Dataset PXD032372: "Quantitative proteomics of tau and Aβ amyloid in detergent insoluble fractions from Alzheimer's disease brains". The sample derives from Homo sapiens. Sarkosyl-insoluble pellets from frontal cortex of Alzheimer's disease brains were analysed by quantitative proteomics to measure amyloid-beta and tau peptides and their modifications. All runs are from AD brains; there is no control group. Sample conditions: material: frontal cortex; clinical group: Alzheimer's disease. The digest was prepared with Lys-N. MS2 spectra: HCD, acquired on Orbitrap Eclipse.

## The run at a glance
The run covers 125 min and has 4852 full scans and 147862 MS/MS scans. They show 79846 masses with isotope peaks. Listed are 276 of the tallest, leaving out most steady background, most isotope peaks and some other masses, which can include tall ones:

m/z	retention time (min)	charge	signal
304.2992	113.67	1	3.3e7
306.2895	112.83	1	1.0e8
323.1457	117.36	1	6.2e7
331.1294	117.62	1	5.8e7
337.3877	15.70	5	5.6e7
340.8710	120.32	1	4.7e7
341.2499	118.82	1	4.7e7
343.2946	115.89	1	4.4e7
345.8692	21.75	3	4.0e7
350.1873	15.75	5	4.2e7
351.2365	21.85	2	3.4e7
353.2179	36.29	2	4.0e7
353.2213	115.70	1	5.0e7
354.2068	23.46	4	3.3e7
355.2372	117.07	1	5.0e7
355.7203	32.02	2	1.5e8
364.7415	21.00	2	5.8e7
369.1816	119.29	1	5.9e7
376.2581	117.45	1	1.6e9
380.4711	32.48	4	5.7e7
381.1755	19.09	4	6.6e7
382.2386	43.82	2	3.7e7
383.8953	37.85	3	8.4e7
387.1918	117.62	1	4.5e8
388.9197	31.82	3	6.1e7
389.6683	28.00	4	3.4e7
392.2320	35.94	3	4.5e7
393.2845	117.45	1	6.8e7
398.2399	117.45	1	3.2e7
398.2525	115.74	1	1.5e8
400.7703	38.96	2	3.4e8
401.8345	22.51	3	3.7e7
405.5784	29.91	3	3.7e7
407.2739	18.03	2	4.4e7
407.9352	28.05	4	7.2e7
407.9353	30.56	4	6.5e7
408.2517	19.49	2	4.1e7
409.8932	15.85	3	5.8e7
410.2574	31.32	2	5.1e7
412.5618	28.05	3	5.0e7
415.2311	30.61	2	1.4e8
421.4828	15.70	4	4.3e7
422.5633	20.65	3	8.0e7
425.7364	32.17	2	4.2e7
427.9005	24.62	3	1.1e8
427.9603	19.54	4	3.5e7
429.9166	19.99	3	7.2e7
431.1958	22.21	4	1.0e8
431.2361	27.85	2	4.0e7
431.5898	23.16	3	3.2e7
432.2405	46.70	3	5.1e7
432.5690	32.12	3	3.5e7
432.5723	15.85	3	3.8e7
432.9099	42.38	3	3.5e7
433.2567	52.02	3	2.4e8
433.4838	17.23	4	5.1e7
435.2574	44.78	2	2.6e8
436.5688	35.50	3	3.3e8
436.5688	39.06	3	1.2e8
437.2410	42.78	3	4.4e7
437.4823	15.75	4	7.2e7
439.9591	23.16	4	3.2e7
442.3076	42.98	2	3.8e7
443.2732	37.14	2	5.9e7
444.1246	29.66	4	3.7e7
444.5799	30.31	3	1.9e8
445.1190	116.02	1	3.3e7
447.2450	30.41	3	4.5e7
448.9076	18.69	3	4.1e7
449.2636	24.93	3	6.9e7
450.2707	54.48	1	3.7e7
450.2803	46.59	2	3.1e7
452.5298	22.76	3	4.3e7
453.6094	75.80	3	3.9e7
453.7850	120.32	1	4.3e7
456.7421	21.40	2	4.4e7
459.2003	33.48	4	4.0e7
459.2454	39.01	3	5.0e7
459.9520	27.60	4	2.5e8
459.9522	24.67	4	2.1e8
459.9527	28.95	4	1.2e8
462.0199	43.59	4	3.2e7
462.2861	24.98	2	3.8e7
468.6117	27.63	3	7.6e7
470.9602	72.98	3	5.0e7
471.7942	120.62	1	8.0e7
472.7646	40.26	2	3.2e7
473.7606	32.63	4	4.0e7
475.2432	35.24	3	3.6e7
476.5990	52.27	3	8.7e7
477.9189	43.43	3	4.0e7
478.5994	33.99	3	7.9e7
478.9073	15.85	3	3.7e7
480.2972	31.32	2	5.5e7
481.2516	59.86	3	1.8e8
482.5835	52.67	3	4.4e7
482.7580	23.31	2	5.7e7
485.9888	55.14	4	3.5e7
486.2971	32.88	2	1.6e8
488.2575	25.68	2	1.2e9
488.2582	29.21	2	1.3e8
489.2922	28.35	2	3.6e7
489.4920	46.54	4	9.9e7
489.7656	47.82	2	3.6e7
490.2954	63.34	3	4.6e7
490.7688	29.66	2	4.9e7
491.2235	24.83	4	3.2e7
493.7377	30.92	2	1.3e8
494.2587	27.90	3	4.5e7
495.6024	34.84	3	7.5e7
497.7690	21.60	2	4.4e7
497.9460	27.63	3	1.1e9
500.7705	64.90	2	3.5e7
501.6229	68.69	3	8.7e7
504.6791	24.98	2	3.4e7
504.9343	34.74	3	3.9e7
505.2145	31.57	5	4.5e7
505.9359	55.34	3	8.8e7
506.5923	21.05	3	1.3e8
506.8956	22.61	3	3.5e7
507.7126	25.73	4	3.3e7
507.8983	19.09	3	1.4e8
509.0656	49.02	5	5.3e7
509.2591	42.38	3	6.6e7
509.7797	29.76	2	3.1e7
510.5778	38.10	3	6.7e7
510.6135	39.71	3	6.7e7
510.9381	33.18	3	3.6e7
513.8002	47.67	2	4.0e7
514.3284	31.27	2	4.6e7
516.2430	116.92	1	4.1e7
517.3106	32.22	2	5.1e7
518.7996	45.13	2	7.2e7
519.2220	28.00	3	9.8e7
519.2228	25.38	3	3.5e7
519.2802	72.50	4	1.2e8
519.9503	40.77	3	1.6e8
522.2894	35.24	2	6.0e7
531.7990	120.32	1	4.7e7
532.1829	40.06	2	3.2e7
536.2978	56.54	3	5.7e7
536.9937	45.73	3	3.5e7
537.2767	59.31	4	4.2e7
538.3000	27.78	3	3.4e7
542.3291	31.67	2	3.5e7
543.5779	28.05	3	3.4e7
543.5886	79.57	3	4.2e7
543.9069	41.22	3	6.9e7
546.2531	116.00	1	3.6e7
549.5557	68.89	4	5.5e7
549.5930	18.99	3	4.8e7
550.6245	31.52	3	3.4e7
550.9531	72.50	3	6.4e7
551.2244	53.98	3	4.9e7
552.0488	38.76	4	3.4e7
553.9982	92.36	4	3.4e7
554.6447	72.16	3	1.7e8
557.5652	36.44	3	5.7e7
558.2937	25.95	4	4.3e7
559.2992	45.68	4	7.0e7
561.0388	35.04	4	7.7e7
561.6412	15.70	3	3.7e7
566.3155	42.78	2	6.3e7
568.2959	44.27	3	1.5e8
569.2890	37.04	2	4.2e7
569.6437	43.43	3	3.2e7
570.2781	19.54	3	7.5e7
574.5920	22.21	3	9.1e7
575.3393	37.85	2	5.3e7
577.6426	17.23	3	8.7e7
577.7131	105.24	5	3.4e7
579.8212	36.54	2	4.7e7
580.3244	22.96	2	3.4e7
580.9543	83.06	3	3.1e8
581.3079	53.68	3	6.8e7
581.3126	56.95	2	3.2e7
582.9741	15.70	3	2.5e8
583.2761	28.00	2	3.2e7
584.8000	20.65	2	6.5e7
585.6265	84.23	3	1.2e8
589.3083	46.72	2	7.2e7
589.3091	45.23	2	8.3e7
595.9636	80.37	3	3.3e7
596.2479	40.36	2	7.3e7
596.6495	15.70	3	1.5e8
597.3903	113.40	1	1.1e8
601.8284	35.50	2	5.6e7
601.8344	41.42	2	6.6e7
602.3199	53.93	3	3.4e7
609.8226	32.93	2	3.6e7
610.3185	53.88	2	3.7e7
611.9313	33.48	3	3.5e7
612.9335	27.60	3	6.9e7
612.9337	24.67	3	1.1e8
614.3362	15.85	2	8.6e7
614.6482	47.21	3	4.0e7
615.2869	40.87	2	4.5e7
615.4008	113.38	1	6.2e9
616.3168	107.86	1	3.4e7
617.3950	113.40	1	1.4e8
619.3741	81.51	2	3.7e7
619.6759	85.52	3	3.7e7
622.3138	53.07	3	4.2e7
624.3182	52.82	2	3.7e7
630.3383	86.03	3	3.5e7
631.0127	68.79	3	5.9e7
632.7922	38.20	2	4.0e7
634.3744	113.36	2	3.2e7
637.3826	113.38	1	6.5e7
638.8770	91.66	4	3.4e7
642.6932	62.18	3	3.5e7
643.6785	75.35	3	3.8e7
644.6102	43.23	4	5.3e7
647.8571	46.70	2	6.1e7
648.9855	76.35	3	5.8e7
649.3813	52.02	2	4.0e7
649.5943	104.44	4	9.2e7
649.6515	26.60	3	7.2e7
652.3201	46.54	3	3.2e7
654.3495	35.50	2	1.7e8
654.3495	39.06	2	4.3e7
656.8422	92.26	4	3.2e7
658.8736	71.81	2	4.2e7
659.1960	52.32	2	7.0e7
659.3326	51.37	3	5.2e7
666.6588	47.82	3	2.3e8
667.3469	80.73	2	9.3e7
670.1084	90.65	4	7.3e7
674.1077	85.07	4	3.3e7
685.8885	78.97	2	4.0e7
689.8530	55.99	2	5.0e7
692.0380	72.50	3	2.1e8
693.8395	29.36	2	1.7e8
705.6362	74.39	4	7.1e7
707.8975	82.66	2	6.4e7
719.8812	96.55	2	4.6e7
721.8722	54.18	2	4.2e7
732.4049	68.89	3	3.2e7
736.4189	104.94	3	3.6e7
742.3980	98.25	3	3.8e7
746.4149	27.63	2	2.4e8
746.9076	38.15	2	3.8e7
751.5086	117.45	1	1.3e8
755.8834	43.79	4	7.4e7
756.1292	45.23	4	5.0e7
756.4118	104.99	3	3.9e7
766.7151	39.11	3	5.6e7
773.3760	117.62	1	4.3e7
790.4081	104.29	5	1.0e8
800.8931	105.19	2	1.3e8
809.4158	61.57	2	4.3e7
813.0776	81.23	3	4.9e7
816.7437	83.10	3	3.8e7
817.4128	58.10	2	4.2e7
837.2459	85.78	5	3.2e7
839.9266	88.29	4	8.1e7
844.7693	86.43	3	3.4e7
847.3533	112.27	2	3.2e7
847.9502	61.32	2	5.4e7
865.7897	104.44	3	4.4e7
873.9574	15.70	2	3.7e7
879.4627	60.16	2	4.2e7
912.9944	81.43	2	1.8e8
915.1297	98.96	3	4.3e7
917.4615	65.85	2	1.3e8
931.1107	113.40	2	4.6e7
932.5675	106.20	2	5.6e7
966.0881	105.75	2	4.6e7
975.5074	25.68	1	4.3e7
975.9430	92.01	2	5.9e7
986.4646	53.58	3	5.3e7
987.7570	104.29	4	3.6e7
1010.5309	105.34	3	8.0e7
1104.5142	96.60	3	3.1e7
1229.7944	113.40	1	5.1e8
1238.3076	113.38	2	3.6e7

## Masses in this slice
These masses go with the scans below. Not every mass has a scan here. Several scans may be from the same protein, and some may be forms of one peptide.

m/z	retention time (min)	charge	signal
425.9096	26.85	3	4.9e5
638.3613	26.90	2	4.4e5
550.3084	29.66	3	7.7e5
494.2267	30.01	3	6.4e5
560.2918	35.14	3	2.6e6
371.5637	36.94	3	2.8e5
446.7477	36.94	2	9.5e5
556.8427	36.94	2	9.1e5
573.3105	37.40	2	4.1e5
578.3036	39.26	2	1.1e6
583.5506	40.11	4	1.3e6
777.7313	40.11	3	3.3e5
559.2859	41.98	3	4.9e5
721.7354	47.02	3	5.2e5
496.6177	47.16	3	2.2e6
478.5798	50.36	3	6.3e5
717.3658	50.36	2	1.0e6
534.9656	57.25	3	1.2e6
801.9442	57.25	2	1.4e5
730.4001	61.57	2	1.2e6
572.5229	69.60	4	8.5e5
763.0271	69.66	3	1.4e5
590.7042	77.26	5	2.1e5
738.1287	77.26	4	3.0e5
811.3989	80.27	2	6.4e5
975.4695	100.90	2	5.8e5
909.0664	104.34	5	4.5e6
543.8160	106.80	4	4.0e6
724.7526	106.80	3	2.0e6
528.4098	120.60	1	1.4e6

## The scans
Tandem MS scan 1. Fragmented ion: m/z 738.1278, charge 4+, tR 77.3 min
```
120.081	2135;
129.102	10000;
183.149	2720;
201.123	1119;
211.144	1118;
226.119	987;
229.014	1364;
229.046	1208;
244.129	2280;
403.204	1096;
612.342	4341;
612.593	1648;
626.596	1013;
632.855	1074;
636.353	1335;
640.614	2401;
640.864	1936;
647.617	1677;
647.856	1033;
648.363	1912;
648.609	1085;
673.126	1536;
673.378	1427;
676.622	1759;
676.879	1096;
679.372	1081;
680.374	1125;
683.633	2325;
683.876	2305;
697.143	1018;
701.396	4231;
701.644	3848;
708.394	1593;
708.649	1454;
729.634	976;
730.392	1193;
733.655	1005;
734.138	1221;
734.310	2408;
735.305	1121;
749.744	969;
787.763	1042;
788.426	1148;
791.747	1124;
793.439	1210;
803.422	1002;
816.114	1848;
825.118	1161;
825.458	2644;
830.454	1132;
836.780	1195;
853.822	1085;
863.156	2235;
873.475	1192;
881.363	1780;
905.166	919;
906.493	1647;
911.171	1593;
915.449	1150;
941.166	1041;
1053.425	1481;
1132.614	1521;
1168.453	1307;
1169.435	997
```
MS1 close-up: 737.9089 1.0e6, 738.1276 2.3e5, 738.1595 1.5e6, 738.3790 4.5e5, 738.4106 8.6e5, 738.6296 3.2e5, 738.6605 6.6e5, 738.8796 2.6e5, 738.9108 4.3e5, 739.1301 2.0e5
Shortlist:
  KEVANSTANLVKTIKALDGDFSEDNRN (90%)
Assigned peaks:
120.081	F immonium
403.204	y3
734.310	y6
803.422	y22³⁺
881.363	y7
915.449	b9
1053.425	y9
1168.453	y10

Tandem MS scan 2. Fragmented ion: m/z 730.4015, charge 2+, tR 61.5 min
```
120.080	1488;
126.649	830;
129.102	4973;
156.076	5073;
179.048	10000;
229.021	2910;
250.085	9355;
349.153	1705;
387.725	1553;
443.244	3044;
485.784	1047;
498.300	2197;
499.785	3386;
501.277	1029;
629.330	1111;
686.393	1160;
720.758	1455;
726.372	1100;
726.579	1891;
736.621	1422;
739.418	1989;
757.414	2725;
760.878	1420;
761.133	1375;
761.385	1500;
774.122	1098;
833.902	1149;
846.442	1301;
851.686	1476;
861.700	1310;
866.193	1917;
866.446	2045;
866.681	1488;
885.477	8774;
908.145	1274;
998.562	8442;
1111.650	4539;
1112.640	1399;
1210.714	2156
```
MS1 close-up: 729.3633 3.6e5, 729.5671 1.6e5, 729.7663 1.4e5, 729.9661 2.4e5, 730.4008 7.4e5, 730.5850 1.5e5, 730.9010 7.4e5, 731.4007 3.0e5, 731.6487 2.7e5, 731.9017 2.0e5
Shortlist:
  KQVAASTAQLLVAC[+57.0215] (99%)
Assigned peaks:
179.048	y1
250.085	y2
349.153	y3
443.244	b9²⁺
498.300	b5
499.785	b10²⁺
686.393	b7
739.418	b8-H2O
757.414	b8
885.477	b9
998.562	b10
1111.650	b11
1210.714	b12

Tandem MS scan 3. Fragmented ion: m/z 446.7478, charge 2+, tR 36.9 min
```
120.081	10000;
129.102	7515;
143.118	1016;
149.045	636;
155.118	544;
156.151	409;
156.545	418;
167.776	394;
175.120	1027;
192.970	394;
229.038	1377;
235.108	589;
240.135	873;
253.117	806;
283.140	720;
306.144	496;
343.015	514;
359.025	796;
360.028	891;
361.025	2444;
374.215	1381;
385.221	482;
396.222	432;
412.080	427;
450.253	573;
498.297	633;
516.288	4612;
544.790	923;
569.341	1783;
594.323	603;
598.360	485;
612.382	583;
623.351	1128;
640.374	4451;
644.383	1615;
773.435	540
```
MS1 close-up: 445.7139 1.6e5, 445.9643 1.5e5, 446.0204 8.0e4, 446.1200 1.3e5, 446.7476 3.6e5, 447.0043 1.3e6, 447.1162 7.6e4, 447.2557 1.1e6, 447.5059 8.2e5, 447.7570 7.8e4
Shortlist:
  KQQLAAFS (99%)
Assigned peaks:
120.081	F immonium
235.108	y2-H2O
240.135	b2-NH3
253.117	y2
306.144	y3-H2O
385.221	b3
498.297	b4
569.341	b5
612.382	a6
623.351	b6-NH3
640.374	b6

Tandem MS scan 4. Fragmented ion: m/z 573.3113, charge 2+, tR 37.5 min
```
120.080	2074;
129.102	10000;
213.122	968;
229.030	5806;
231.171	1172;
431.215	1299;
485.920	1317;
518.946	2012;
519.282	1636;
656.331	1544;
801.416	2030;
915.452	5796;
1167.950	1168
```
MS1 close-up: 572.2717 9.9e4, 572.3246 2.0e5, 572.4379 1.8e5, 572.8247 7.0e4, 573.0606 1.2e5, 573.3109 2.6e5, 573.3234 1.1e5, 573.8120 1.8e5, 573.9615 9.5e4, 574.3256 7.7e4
Shortlist:
  KEVANSTANLV (60%)
Assigned peaks:
231.171	y2
801.416	b8
915.452	b9

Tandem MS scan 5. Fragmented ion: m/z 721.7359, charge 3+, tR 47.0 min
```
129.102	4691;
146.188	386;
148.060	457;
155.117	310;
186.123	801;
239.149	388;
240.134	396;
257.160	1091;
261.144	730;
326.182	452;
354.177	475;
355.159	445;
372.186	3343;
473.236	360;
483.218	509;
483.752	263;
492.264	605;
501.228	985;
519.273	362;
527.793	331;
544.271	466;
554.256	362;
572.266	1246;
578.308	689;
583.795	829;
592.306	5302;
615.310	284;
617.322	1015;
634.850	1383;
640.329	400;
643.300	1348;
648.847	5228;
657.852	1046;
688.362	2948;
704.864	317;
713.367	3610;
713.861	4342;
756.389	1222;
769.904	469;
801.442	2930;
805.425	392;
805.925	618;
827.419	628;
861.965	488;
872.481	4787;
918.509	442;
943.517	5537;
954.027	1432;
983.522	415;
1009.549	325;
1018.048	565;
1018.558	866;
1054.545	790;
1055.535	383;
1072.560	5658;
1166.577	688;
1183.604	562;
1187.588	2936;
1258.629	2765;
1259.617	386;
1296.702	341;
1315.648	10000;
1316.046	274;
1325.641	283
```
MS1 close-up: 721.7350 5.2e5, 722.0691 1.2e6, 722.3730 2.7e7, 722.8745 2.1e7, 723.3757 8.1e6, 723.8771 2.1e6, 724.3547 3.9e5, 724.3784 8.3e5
Shortlist:
  KQALIAPGDAERQQRLAQVA (90%)
Assigned peaks:
239.149	b2-H2O
240.134	b2-NH3
257.160	b2
769.904	y14²⁺
805.425	y15²⁺
805.925	y15²⁺+i
861.965	y16²⁺
918.509	y17²⁺
954.027	y18²⁺
1009.549	y19-NH3²⁺
1018.048	y19²⁺
1018.558	y19²⁺+i

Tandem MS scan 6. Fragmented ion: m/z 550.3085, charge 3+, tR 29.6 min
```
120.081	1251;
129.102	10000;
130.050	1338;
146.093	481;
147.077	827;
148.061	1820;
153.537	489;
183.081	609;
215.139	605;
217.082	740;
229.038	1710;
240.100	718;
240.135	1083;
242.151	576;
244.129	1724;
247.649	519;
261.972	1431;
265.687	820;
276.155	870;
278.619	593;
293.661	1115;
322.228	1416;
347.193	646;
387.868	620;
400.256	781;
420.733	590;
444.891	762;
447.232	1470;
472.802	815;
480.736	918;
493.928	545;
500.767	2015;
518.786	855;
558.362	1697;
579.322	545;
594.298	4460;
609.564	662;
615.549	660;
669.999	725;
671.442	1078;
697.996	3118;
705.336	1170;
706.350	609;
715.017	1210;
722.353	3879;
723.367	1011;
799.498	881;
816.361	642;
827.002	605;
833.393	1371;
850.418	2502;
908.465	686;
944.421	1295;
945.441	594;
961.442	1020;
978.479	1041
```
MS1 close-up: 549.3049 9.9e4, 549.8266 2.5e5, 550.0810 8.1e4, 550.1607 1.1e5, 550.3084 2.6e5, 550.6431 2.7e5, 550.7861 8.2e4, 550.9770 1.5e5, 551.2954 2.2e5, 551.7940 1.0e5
Shortlist:
  KKSTILQQQFNRTG (99%)
Assigned peaks:
120.081	F immonium
129.102	b2²⁺
215.139	TI internal
242.151	LQ internal
400.256	b7²⁺
447.232	y4
480.736	y8-H2O²⁺
558.362	b5
594.298	y5
671.442	b6
705.336	y6-NH3
722.353	y6
799.498	b7
833.393	y7-NH3
850.418	y7
961.442	y8-NH3
978.479	y8

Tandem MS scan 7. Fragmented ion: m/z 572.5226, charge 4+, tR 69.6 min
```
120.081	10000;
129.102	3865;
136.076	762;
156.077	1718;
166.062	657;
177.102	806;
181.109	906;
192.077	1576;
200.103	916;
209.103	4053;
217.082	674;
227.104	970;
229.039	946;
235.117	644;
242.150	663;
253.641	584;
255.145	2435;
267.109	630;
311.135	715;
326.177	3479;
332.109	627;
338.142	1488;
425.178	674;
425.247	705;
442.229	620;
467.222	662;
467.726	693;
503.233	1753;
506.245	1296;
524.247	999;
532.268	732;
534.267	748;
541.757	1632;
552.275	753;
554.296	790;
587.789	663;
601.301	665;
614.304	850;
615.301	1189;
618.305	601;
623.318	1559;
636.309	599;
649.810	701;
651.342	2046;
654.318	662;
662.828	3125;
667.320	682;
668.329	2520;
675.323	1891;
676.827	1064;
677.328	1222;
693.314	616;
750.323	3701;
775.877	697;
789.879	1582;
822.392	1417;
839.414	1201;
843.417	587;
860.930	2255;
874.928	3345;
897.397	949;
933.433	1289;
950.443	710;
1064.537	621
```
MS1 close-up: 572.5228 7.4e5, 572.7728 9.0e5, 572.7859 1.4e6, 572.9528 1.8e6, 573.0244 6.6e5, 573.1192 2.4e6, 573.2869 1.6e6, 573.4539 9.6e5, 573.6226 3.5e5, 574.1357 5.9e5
Shortlist:
  KAC[+57.0215]EFGGFQAQIQFGPHVEH (99%)
Assigned peaks:
120.081	F immonium
156.077	y1
267.109	y2-H2O
467.222	y8-NH3²⁺
467.726	y8-NH3²⁺+i
503.233	y4-H2O
532.268	y9²⁺
587.789	y10-NH3²⁺
618.305	y5
668.329	b18³⁺
675.323	y6
693.314	b6
750.323	b7
822.392	y7
874.928	b16-H2O²⁺
897.397	b8
933.433	y8-NH3
950.443	y8

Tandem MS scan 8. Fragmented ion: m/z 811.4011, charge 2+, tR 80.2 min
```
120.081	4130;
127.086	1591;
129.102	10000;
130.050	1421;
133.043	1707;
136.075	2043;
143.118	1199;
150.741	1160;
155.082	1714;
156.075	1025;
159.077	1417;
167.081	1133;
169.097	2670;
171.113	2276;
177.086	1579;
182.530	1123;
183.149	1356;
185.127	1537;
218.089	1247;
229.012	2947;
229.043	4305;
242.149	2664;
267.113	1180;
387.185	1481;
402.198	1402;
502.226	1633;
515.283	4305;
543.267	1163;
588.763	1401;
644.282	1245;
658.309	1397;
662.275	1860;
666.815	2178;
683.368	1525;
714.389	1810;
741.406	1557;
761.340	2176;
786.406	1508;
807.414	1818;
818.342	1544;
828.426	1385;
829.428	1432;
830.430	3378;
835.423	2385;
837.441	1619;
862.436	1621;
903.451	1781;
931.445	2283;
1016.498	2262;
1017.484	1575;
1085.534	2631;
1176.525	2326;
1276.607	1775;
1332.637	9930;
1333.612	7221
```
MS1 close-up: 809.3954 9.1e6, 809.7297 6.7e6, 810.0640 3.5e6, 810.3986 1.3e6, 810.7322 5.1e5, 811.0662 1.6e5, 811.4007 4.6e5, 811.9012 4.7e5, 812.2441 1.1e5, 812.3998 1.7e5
Shortlist:
  KTGDLPAFGEC[+57.0215]VGIAS (99%)
Assigned peaks:
120.081	F immonium
133.043	C(cam) immonium
159.077	y2-H2O
177.086	y2
242.149	GIA internal
387.185	TGDL internal
402.198	b4
502.226	PAFGE internal
515.283	b5
588.763	b11²⁺
658.309	b13-NH3²⁺
666.815	b13²⁺
683.368	b7
830.430	b8
1016.498	b10
1176.525	b11
1332.637	b13

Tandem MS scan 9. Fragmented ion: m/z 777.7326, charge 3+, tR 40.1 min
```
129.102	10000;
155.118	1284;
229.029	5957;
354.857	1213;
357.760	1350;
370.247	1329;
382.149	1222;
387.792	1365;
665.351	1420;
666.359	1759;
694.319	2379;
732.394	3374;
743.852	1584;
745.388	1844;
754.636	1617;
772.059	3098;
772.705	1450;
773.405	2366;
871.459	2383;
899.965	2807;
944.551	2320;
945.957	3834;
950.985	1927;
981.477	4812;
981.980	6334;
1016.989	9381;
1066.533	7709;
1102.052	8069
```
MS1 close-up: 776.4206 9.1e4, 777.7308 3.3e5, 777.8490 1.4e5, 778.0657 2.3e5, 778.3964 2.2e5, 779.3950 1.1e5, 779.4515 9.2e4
Shortlist:
  KAVAAGNSC[+57.0215]RQEDVIATANLSR (90%)
Assigned peaks:
370.247	b4
694.319	b13²⁺
732.394	y7
743.852	b14²⁺
772.059	prec-NH3³⁺
944.551	y9
945.957	y17²⁺
981.477	y18²⁺
981.980	y18²⁺+i
1016.989	y19²⁺
1066.533	y20²⁺
1102.052	y21²⁺

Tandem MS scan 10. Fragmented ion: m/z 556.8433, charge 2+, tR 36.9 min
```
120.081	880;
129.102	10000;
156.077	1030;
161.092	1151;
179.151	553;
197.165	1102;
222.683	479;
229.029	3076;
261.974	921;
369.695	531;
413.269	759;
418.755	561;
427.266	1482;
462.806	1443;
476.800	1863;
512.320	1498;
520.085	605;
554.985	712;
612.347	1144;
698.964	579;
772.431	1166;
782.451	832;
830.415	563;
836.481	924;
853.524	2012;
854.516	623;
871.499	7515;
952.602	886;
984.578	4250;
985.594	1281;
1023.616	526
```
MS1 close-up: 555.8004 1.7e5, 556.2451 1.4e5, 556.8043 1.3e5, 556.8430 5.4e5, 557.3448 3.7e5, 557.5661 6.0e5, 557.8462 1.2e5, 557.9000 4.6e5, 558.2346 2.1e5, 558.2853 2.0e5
Shortlist:
  KIVNRLEVAA (99%)
Assigned peaks:
161.092	y2
418.755	b7-NH3²⁺
427.266	b7²⁺
476.800	b8²⁺
512.320	b9²⁺
772.431	y7
853.524	b7
871.499	y8
952.602	b8
984.578	y9

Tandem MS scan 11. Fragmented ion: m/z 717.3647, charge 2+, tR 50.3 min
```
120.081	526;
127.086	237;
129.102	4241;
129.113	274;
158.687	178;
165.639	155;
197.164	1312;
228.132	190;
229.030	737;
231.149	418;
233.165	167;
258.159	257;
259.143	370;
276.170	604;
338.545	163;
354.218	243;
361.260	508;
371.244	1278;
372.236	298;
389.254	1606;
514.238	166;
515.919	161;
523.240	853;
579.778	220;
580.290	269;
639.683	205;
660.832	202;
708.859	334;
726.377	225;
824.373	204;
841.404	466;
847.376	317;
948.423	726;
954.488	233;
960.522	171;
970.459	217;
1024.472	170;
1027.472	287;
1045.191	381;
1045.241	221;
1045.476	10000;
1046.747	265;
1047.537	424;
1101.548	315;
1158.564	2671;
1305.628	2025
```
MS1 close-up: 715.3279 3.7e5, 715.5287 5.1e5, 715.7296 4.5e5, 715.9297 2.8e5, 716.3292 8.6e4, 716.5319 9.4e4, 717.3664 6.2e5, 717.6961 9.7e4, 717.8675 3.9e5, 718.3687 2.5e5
Shortlist:
  KFLPTELREDEG (90%)
Assigned peaks:
120.081	F immonium
129.113	R immonium
258.159	b2-H2O
259.143	b2-NH3
276.170	b2
361.260	a3
371.244	b3-H2O
389.254	b3
514.238	y9-H2O²⁺
523.240	y9²⁺
579.778	y10²⁺
708.859	prec-NH3²⁺
726.377	PTELRE internal
847.376	y7
948.423	y8
1027.472	y9-H2O
1045.476	y9
1158.564	y10
1305.628	y11

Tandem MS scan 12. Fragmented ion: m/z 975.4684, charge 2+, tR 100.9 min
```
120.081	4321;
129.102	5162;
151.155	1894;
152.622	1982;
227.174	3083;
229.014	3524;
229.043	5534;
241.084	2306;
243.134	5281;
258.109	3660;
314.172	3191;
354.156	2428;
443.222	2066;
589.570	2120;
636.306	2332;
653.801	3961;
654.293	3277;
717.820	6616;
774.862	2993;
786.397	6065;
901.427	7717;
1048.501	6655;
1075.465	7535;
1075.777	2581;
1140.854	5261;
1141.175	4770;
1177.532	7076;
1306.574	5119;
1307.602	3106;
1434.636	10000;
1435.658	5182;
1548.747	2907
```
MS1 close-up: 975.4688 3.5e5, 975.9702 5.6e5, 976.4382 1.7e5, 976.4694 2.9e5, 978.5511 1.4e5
Shortlist:
  KQADETLDFEEQILEAA (90%)
Assigned peaks:
120.081	F immonium
227.174	IL internal
243.134	LE internal
258.109	EQ internal
314.172	LEA internal
443.222	b4
717.820	b12²⁺
786.397	b7
901.427	b8
1048.501	b9
1177.532	b10
1306.574	b11
1434.636	b12

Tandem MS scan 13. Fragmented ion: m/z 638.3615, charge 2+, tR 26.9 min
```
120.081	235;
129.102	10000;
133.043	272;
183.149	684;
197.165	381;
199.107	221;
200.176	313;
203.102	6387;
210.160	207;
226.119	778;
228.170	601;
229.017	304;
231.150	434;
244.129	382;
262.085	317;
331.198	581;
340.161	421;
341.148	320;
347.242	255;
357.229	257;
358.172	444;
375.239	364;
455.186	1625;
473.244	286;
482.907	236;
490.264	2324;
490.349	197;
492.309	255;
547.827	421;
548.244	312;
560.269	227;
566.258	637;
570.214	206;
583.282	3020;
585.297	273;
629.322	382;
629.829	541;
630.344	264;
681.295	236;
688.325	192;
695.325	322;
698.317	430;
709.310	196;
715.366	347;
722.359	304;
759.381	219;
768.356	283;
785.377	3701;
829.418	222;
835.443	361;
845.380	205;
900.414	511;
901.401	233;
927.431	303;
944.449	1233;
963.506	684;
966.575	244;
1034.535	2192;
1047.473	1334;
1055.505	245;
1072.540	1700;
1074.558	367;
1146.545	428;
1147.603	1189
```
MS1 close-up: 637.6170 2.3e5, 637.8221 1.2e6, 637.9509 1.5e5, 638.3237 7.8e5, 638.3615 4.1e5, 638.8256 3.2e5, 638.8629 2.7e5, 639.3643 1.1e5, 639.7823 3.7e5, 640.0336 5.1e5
Shortlist:
  KLAQIRQQQY (90%)
Assigned peaks:
547.827	b9²⁺
548.244	y4-H2O
566.258	y4
722.359	y5
835.443	y6
963.506	y7
966.575	b8
1034.535	y8
1147.603	y9
Probable second peptide in the scan: KVFDPQNDKPS, 2+, precursor 637.82. Ions: y2 203.102, b2 228.170, y3 331.198, b3 375.239, b4 490.264, y5 560.269, y6 688.325, y7 785.377, b7 829.418, b8 944.449, y9 1047.473, b9 1072.540, y10 1146.545

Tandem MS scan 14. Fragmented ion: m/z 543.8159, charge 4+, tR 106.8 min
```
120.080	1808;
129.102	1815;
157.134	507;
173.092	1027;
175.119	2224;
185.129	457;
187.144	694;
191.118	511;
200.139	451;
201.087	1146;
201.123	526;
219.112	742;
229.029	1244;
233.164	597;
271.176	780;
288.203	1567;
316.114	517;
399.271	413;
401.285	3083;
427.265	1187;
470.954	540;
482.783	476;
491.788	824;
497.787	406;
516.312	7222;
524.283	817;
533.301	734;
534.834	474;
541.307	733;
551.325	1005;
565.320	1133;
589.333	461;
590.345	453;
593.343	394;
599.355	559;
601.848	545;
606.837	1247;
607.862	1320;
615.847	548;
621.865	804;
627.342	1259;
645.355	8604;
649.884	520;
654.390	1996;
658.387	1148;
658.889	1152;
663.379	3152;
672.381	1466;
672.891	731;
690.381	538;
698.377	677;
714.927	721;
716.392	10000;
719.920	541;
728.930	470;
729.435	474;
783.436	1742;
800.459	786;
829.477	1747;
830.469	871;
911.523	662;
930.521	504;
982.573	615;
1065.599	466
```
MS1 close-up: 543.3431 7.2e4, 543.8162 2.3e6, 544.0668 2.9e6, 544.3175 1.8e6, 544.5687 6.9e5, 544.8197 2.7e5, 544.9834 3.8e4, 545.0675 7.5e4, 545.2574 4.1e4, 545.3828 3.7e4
Shortlist:
  KANINIEKAFLTLAEDILR (99%)
Assigned peaks:
120.080	F immonium
157.134	LA-CO internal
173.092	AE-CO internal
175.119	y1
185.129	LA internal
191.118	AF-CO internal
200.139	b2
201.087	AE internal
219.112	AF internal
271.176	y2-NH3
288.203	y2
316.114	AED internal
399.271	a4
401.285	y3
427.265	b4
482.783	b9-H2O²⁺
491.788	b9²⁺
516.312	y4
524.283	b5-NH3
541.307	b5
565.320	b10²⁺
621.865	b11²⁺
627.342	y5-H2O
645.355	y5
654.390	b6
663.379	b12-H2O²⁺
672.381	b12²⁺
698.377	y6-H2O
716.392	y6
719.920	b13-H2O²⁺
728.930	b13²⁺
729.435	b13²⁺+i
783.436	b7
829.477	y7
911.523	b8
930.521	y8
982.573	b9

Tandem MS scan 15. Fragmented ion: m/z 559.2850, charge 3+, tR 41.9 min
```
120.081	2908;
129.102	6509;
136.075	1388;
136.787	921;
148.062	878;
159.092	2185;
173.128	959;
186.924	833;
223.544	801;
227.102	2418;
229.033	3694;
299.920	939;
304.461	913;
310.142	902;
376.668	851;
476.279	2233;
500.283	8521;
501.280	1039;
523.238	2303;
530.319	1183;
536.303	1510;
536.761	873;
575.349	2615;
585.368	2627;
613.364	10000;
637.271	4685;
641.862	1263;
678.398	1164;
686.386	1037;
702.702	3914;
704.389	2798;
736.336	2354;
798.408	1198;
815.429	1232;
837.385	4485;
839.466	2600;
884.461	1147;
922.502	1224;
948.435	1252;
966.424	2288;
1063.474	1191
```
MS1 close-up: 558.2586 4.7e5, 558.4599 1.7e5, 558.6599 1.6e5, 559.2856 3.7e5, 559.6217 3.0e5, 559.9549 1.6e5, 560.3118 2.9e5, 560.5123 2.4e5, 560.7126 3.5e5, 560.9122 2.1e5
Shortlist:
  RITEIPETVSRQC[+57.0215]S (99%)
Assigned peaks:
227.102	PE internal
500.283	b4
523.238	y9-H2O²⁺
585.368	a5
613.364	b5
637.271	y5
641.862	b11²⁺
736.336	y6
837.385	y7
839.466	b7
922.502	b8-H2O
948.435	y8-H2O
966.424	y8
1063.474	y9

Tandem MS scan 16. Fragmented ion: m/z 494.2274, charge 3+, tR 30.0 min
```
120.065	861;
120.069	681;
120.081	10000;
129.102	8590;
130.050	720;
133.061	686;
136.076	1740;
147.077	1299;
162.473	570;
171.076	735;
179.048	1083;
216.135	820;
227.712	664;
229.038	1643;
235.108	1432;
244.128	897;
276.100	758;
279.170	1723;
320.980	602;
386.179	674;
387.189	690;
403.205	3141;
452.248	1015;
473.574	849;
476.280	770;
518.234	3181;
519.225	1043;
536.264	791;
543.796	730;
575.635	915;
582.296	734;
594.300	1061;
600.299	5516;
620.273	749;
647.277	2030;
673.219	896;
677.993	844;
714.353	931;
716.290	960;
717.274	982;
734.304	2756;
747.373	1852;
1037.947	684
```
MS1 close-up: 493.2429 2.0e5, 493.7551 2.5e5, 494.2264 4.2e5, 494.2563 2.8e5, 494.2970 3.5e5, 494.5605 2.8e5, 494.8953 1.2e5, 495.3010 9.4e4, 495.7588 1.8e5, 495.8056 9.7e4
Shortlist:
  KALDGDFSEDNRN (99%)
Assigned peaks:
120.081	F immonium
133.061	y1
235.108	FS internal
386.179	y3-NH3
403.205	y3
518.234	y4
582.296	b6-H2O
600.299	b6
647.277	y5
716.290	y6-H2O
717.274	y6-NH3
734.304	y6
747.373	b7

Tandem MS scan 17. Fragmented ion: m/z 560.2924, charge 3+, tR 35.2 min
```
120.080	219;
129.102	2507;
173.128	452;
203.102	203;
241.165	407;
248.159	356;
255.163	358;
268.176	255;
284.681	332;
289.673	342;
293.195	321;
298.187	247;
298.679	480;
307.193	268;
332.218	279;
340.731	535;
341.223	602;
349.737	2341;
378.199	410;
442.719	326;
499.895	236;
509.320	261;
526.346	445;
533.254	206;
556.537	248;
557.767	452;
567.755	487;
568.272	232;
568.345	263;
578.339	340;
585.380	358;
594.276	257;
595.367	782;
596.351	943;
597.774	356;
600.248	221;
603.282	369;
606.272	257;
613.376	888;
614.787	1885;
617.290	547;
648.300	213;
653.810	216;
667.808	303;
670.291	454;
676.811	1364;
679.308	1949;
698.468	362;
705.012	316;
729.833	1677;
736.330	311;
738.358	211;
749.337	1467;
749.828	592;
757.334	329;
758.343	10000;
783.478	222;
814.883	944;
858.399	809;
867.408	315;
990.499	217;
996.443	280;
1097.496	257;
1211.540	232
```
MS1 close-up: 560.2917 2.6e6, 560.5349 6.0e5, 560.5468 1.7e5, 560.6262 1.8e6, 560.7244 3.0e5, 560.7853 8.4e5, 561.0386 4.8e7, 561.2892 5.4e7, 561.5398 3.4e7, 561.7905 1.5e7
Shortlist:
  KAAFGKADDDDVVVKT (60%)
Assigned peaks:
120.080	F immonium
248.159	y2
567.755	b11²⁺
617.290	b12²⁺

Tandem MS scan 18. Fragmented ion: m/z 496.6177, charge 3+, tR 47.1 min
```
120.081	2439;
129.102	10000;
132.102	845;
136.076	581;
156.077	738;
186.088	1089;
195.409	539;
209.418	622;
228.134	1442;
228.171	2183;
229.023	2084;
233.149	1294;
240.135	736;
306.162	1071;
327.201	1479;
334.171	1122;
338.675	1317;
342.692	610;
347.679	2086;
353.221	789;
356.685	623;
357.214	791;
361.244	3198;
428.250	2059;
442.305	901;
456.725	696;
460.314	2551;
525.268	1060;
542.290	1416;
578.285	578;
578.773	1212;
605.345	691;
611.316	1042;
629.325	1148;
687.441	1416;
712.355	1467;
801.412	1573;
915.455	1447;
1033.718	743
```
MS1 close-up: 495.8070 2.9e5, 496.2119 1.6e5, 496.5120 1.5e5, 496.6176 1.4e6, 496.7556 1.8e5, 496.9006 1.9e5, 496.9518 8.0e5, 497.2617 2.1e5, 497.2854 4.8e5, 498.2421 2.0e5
Shortlist:
  KEVANSTANLVKTI (99%)
Assigned peaks:
132.102	y1
186.088	AN internal
228.134	NL internal
228.171	VK internal
233.149	y2
240.135	b2-H2O
306.162	b6-H2O²⁺
327.201	NLV internal
356.685	b7-H2O²⁺
357.214	b3
361.244	y3
428.250	b4
442.305	y4-H2O
460.314	y4
525.268	b5-NH3
542.290	b5
611.316	b6-H2O
629.325	b6
687.441	y6
712.355	b7-H2O
801.412	b8
915.455	b9

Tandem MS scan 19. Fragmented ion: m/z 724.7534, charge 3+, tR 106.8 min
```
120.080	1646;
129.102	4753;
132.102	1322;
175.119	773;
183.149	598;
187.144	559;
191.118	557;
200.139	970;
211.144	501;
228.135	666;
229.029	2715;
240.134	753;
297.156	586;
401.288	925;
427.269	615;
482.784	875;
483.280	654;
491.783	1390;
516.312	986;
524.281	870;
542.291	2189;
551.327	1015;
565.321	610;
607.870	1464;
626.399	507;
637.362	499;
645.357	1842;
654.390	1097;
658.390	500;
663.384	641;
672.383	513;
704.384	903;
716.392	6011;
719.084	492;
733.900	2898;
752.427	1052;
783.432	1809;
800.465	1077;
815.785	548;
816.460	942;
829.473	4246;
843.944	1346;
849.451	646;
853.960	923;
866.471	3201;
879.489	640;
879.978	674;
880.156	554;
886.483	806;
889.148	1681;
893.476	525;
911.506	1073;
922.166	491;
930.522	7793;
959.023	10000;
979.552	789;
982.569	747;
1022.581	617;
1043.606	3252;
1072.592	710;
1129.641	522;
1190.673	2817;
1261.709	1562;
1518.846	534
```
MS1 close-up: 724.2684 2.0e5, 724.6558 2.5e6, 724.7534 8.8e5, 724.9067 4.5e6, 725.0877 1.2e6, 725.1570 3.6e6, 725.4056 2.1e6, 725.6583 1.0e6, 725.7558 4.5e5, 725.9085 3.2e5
Same neutral mass as scan 14, in a different charge state and at about the same time. Recurring here: scan 14's b12²⁺, y1, y3, y4, y5, y6, y7 and y8.
Shortlist:
  KANINIEKAFLTLAEDILR (99%)
Assigned peaks:
120.080	F immonium
175.119	y1
200.139	b2
228.135	NI internal
297.156	b3-NH3
401.288	y3
427.269	b4
482.784	b9-H2O²⁺
483.280	b9-NH3²⁺
491.783	b9²⁺
516.312	y4
524.281	b5-NH3
565.321	b10²⁺
626.399	a6
637.362	b6-NH3
645.357	y5
654.390	b6
663.384	b12-H2O²⁺
672.383	b12²⁺
716.392	y6
719.084	prec-NH3³⁺
783.432	b7
816.460	y14²⁺
829.473	y7
886.483	b16²⁺
930.522	y8
982.569	b9
1022.581	y18²⁺
1043.606	y9
1129.641	b10
1190.673	y10
1261.709	y11
1518.846	y13
Probable second peptide in the scan: KEGGLGPLNIPLLADVTRRLSEDYGVL, 4+, precursor 724.66. Ions: y1 132.102, b6 542.291, b8 752.427, b9 866.471, b10 979.552

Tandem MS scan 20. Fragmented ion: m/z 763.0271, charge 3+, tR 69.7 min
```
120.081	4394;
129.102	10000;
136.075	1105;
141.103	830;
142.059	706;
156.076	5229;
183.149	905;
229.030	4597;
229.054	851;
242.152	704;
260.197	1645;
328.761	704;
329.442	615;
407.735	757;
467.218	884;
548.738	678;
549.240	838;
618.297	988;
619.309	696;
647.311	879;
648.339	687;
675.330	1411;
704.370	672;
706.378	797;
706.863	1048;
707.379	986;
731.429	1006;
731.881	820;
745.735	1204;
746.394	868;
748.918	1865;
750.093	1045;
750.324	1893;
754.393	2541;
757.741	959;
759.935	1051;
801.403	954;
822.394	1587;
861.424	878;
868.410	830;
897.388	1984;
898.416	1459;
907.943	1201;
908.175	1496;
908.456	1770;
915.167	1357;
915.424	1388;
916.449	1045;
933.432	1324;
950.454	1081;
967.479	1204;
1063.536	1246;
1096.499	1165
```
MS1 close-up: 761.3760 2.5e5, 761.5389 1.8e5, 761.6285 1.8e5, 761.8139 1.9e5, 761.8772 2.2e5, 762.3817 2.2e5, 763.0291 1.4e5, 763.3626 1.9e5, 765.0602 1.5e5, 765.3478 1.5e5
The same neutral mass as scan 7, at another charge and at about the same time. Recurring here: that scan's b7, b8, y1, y5, y6, y7 and y8.
Shortlist:
  KAC[+57.0215]EFGGFQAQIQFGPHVEH (90%)
Assigned peaks:
120.081	F immonium
156.076	y1
467.218	y8-NH3²⁺
548.738	b10²⁺
549.240	b10²⁺+i
618.297	y5
675.330	y6
750.324	b7
822.394	y7
897.388	b8
933.432	y8-NH3
950.454	y8
1063.536	y9
1096.499	b10

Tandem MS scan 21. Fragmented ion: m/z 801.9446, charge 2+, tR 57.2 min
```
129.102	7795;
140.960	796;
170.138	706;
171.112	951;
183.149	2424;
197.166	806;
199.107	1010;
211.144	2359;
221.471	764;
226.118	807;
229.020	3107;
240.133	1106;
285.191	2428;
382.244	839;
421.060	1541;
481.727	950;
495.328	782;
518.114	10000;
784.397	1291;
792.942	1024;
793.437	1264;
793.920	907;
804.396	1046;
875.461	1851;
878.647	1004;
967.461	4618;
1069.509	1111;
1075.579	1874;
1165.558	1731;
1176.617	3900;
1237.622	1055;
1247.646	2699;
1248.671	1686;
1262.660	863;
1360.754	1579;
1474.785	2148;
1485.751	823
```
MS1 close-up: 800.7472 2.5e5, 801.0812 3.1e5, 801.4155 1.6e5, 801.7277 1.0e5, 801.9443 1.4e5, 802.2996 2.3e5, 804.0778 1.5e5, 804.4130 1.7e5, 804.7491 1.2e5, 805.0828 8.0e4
Shortlist:
  KNLATSLAELRTASQ (90%)
Assigned peaks:
226.118	b2-NH3
792.942	prec-H2O²⁺
793.437	prec-NH3²⁺
875.461	y8
1075.579	y10
1176.617	y11
1247.646	y12
1360.754	y13
1474.785	y14

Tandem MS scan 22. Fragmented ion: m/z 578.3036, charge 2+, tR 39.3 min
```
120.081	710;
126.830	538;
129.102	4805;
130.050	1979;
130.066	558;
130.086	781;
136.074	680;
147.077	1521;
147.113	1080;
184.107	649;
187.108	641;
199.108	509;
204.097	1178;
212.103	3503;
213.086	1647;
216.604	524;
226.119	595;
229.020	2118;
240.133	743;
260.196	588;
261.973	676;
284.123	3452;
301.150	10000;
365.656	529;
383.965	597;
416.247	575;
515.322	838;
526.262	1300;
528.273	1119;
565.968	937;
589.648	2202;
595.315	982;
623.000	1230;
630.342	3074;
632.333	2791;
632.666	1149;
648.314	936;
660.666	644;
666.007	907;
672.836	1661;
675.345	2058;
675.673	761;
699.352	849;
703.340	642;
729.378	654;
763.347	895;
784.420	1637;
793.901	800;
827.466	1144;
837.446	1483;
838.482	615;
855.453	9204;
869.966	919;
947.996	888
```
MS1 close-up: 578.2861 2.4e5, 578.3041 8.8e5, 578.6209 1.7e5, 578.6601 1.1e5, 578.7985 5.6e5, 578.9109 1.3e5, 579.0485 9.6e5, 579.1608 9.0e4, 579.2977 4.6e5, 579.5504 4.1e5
Shortlist:
  KSLSVDPGAPNA (99%)
Assigned peaks:
199.108	b2-NH3
204.097	y2
226.119	PGA internal
284.123	y3-NH3
301.150	y3
416.247	b4
515.322	b5
526.262	y6
630.342	b6
784.420	b8
837.446	b9-H2O
855.453	b9

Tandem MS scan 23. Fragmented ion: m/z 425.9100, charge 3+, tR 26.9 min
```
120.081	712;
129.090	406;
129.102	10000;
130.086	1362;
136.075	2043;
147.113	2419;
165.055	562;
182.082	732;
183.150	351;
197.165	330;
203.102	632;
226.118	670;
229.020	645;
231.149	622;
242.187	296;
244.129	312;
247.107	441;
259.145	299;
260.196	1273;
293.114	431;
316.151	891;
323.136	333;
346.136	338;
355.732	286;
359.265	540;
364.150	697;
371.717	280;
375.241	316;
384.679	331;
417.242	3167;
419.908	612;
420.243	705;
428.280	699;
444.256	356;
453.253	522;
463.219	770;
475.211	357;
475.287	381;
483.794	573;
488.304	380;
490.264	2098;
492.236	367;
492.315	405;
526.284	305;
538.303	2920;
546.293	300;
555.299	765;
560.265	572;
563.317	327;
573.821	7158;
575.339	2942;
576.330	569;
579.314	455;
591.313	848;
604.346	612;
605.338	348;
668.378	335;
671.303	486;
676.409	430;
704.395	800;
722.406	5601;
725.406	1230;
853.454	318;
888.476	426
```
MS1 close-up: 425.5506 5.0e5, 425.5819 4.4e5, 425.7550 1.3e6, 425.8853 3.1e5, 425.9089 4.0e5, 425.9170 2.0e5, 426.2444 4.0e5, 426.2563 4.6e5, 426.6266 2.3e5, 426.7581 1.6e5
Shortlist: unassigned

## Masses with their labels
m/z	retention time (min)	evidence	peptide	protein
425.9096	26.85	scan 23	unknown	-
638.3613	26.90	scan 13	KLAQIRQQQY	TLN2 (or a close relative)
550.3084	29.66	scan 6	KKSTILQQQFNRTG	TLN2
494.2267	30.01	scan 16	KALDGDFSEDNRN	TLN2
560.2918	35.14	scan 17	KAAFGKADDDDVVVKT (uncertain)	TLN2, if the peptide is right
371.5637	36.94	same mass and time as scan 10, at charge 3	KIVNRLEVAA	TLN2
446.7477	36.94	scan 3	KQQLAAFS	TLN2
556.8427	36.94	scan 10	KIVNRLEVAA	TLN2
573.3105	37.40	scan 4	KEVANSTANLV (uncertain)	TLN2 (or a close relative), if the peptide is right
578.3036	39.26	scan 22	KSLSVDPGAPNA	TLN2
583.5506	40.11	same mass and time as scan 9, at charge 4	KAVAAGNSC[+57.0215]RQEDVIATANLSR	TLN2 (or a close relative)
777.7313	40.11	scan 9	KAVAAGNSC[+57.0215]RQEDVIATANLSR	TLN2 (or a close relative)
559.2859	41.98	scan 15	RITEIPETVSRQC[+57.0215]S	GPR158
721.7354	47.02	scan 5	KQALIAPGDAERQQRLAQVA	TLN2
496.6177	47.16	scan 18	KEVANSTANLVKTI	TLN2 (or a close relative)
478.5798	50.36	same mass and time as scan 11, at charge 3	KFLPTELREDEG	TLN2
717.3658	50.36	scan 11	KFLPTELREDEG	TLN2
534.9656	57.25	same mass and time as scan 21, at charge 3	KNLATSLAELRTASQ	TLN2
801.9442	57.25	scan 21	KNLATSLAELRTASQ	TLN2
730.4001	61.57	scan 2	KQVAASTAQLLVAC[+57.0215]	TLN2 (or a close relative)
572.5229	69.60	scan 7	KAC[+57.0215]EFGGFQAQIQFGPHVEH	TLN2
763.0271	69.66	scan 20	KAC[+57.0215]EFGGFQAQIQFGPHVEH	TLN2
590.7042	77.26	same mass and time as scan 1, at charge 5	KEVANSTANLVKTIKALDGDFSEDNRN	TLN2
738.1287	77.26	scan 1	KEVANSTANLVKTIKALDGDFSEDNRN	TLN2
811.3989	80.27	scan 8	KTGDLPAFGEC[+57.0215]VGIAS	TLN2
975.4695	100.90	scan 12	KQADETLDFEEQILEAA	TLN2
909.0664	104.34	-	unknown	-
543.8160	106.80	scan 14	KANINIEKAFLTLAEDILR	RAB10
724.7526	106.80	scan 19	KANINIEKAFLTLAEDILR	RAB10
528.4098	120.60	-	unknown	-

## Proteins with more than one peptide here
- Scans 1, 2, 3, 5, 6, 7, 8, 9, 10, 11, 12, 13, 16, 18, 20, 21 and 22: 16 peptides of Talin-2 (TLN2, Q9Y4G6). These scans cover residues 236-255, 430-443, 915-924, 1027-1041, 1172-1191, 1322-1333, 1417-1432, 1532-1558, 2189-2210, 2267-2274, 2334-2350, 2430-2443 and 2521-2542 of its 2542 residues. 4 of the peptides could also come from a close relative. Scans 4 and 17 may belong here too.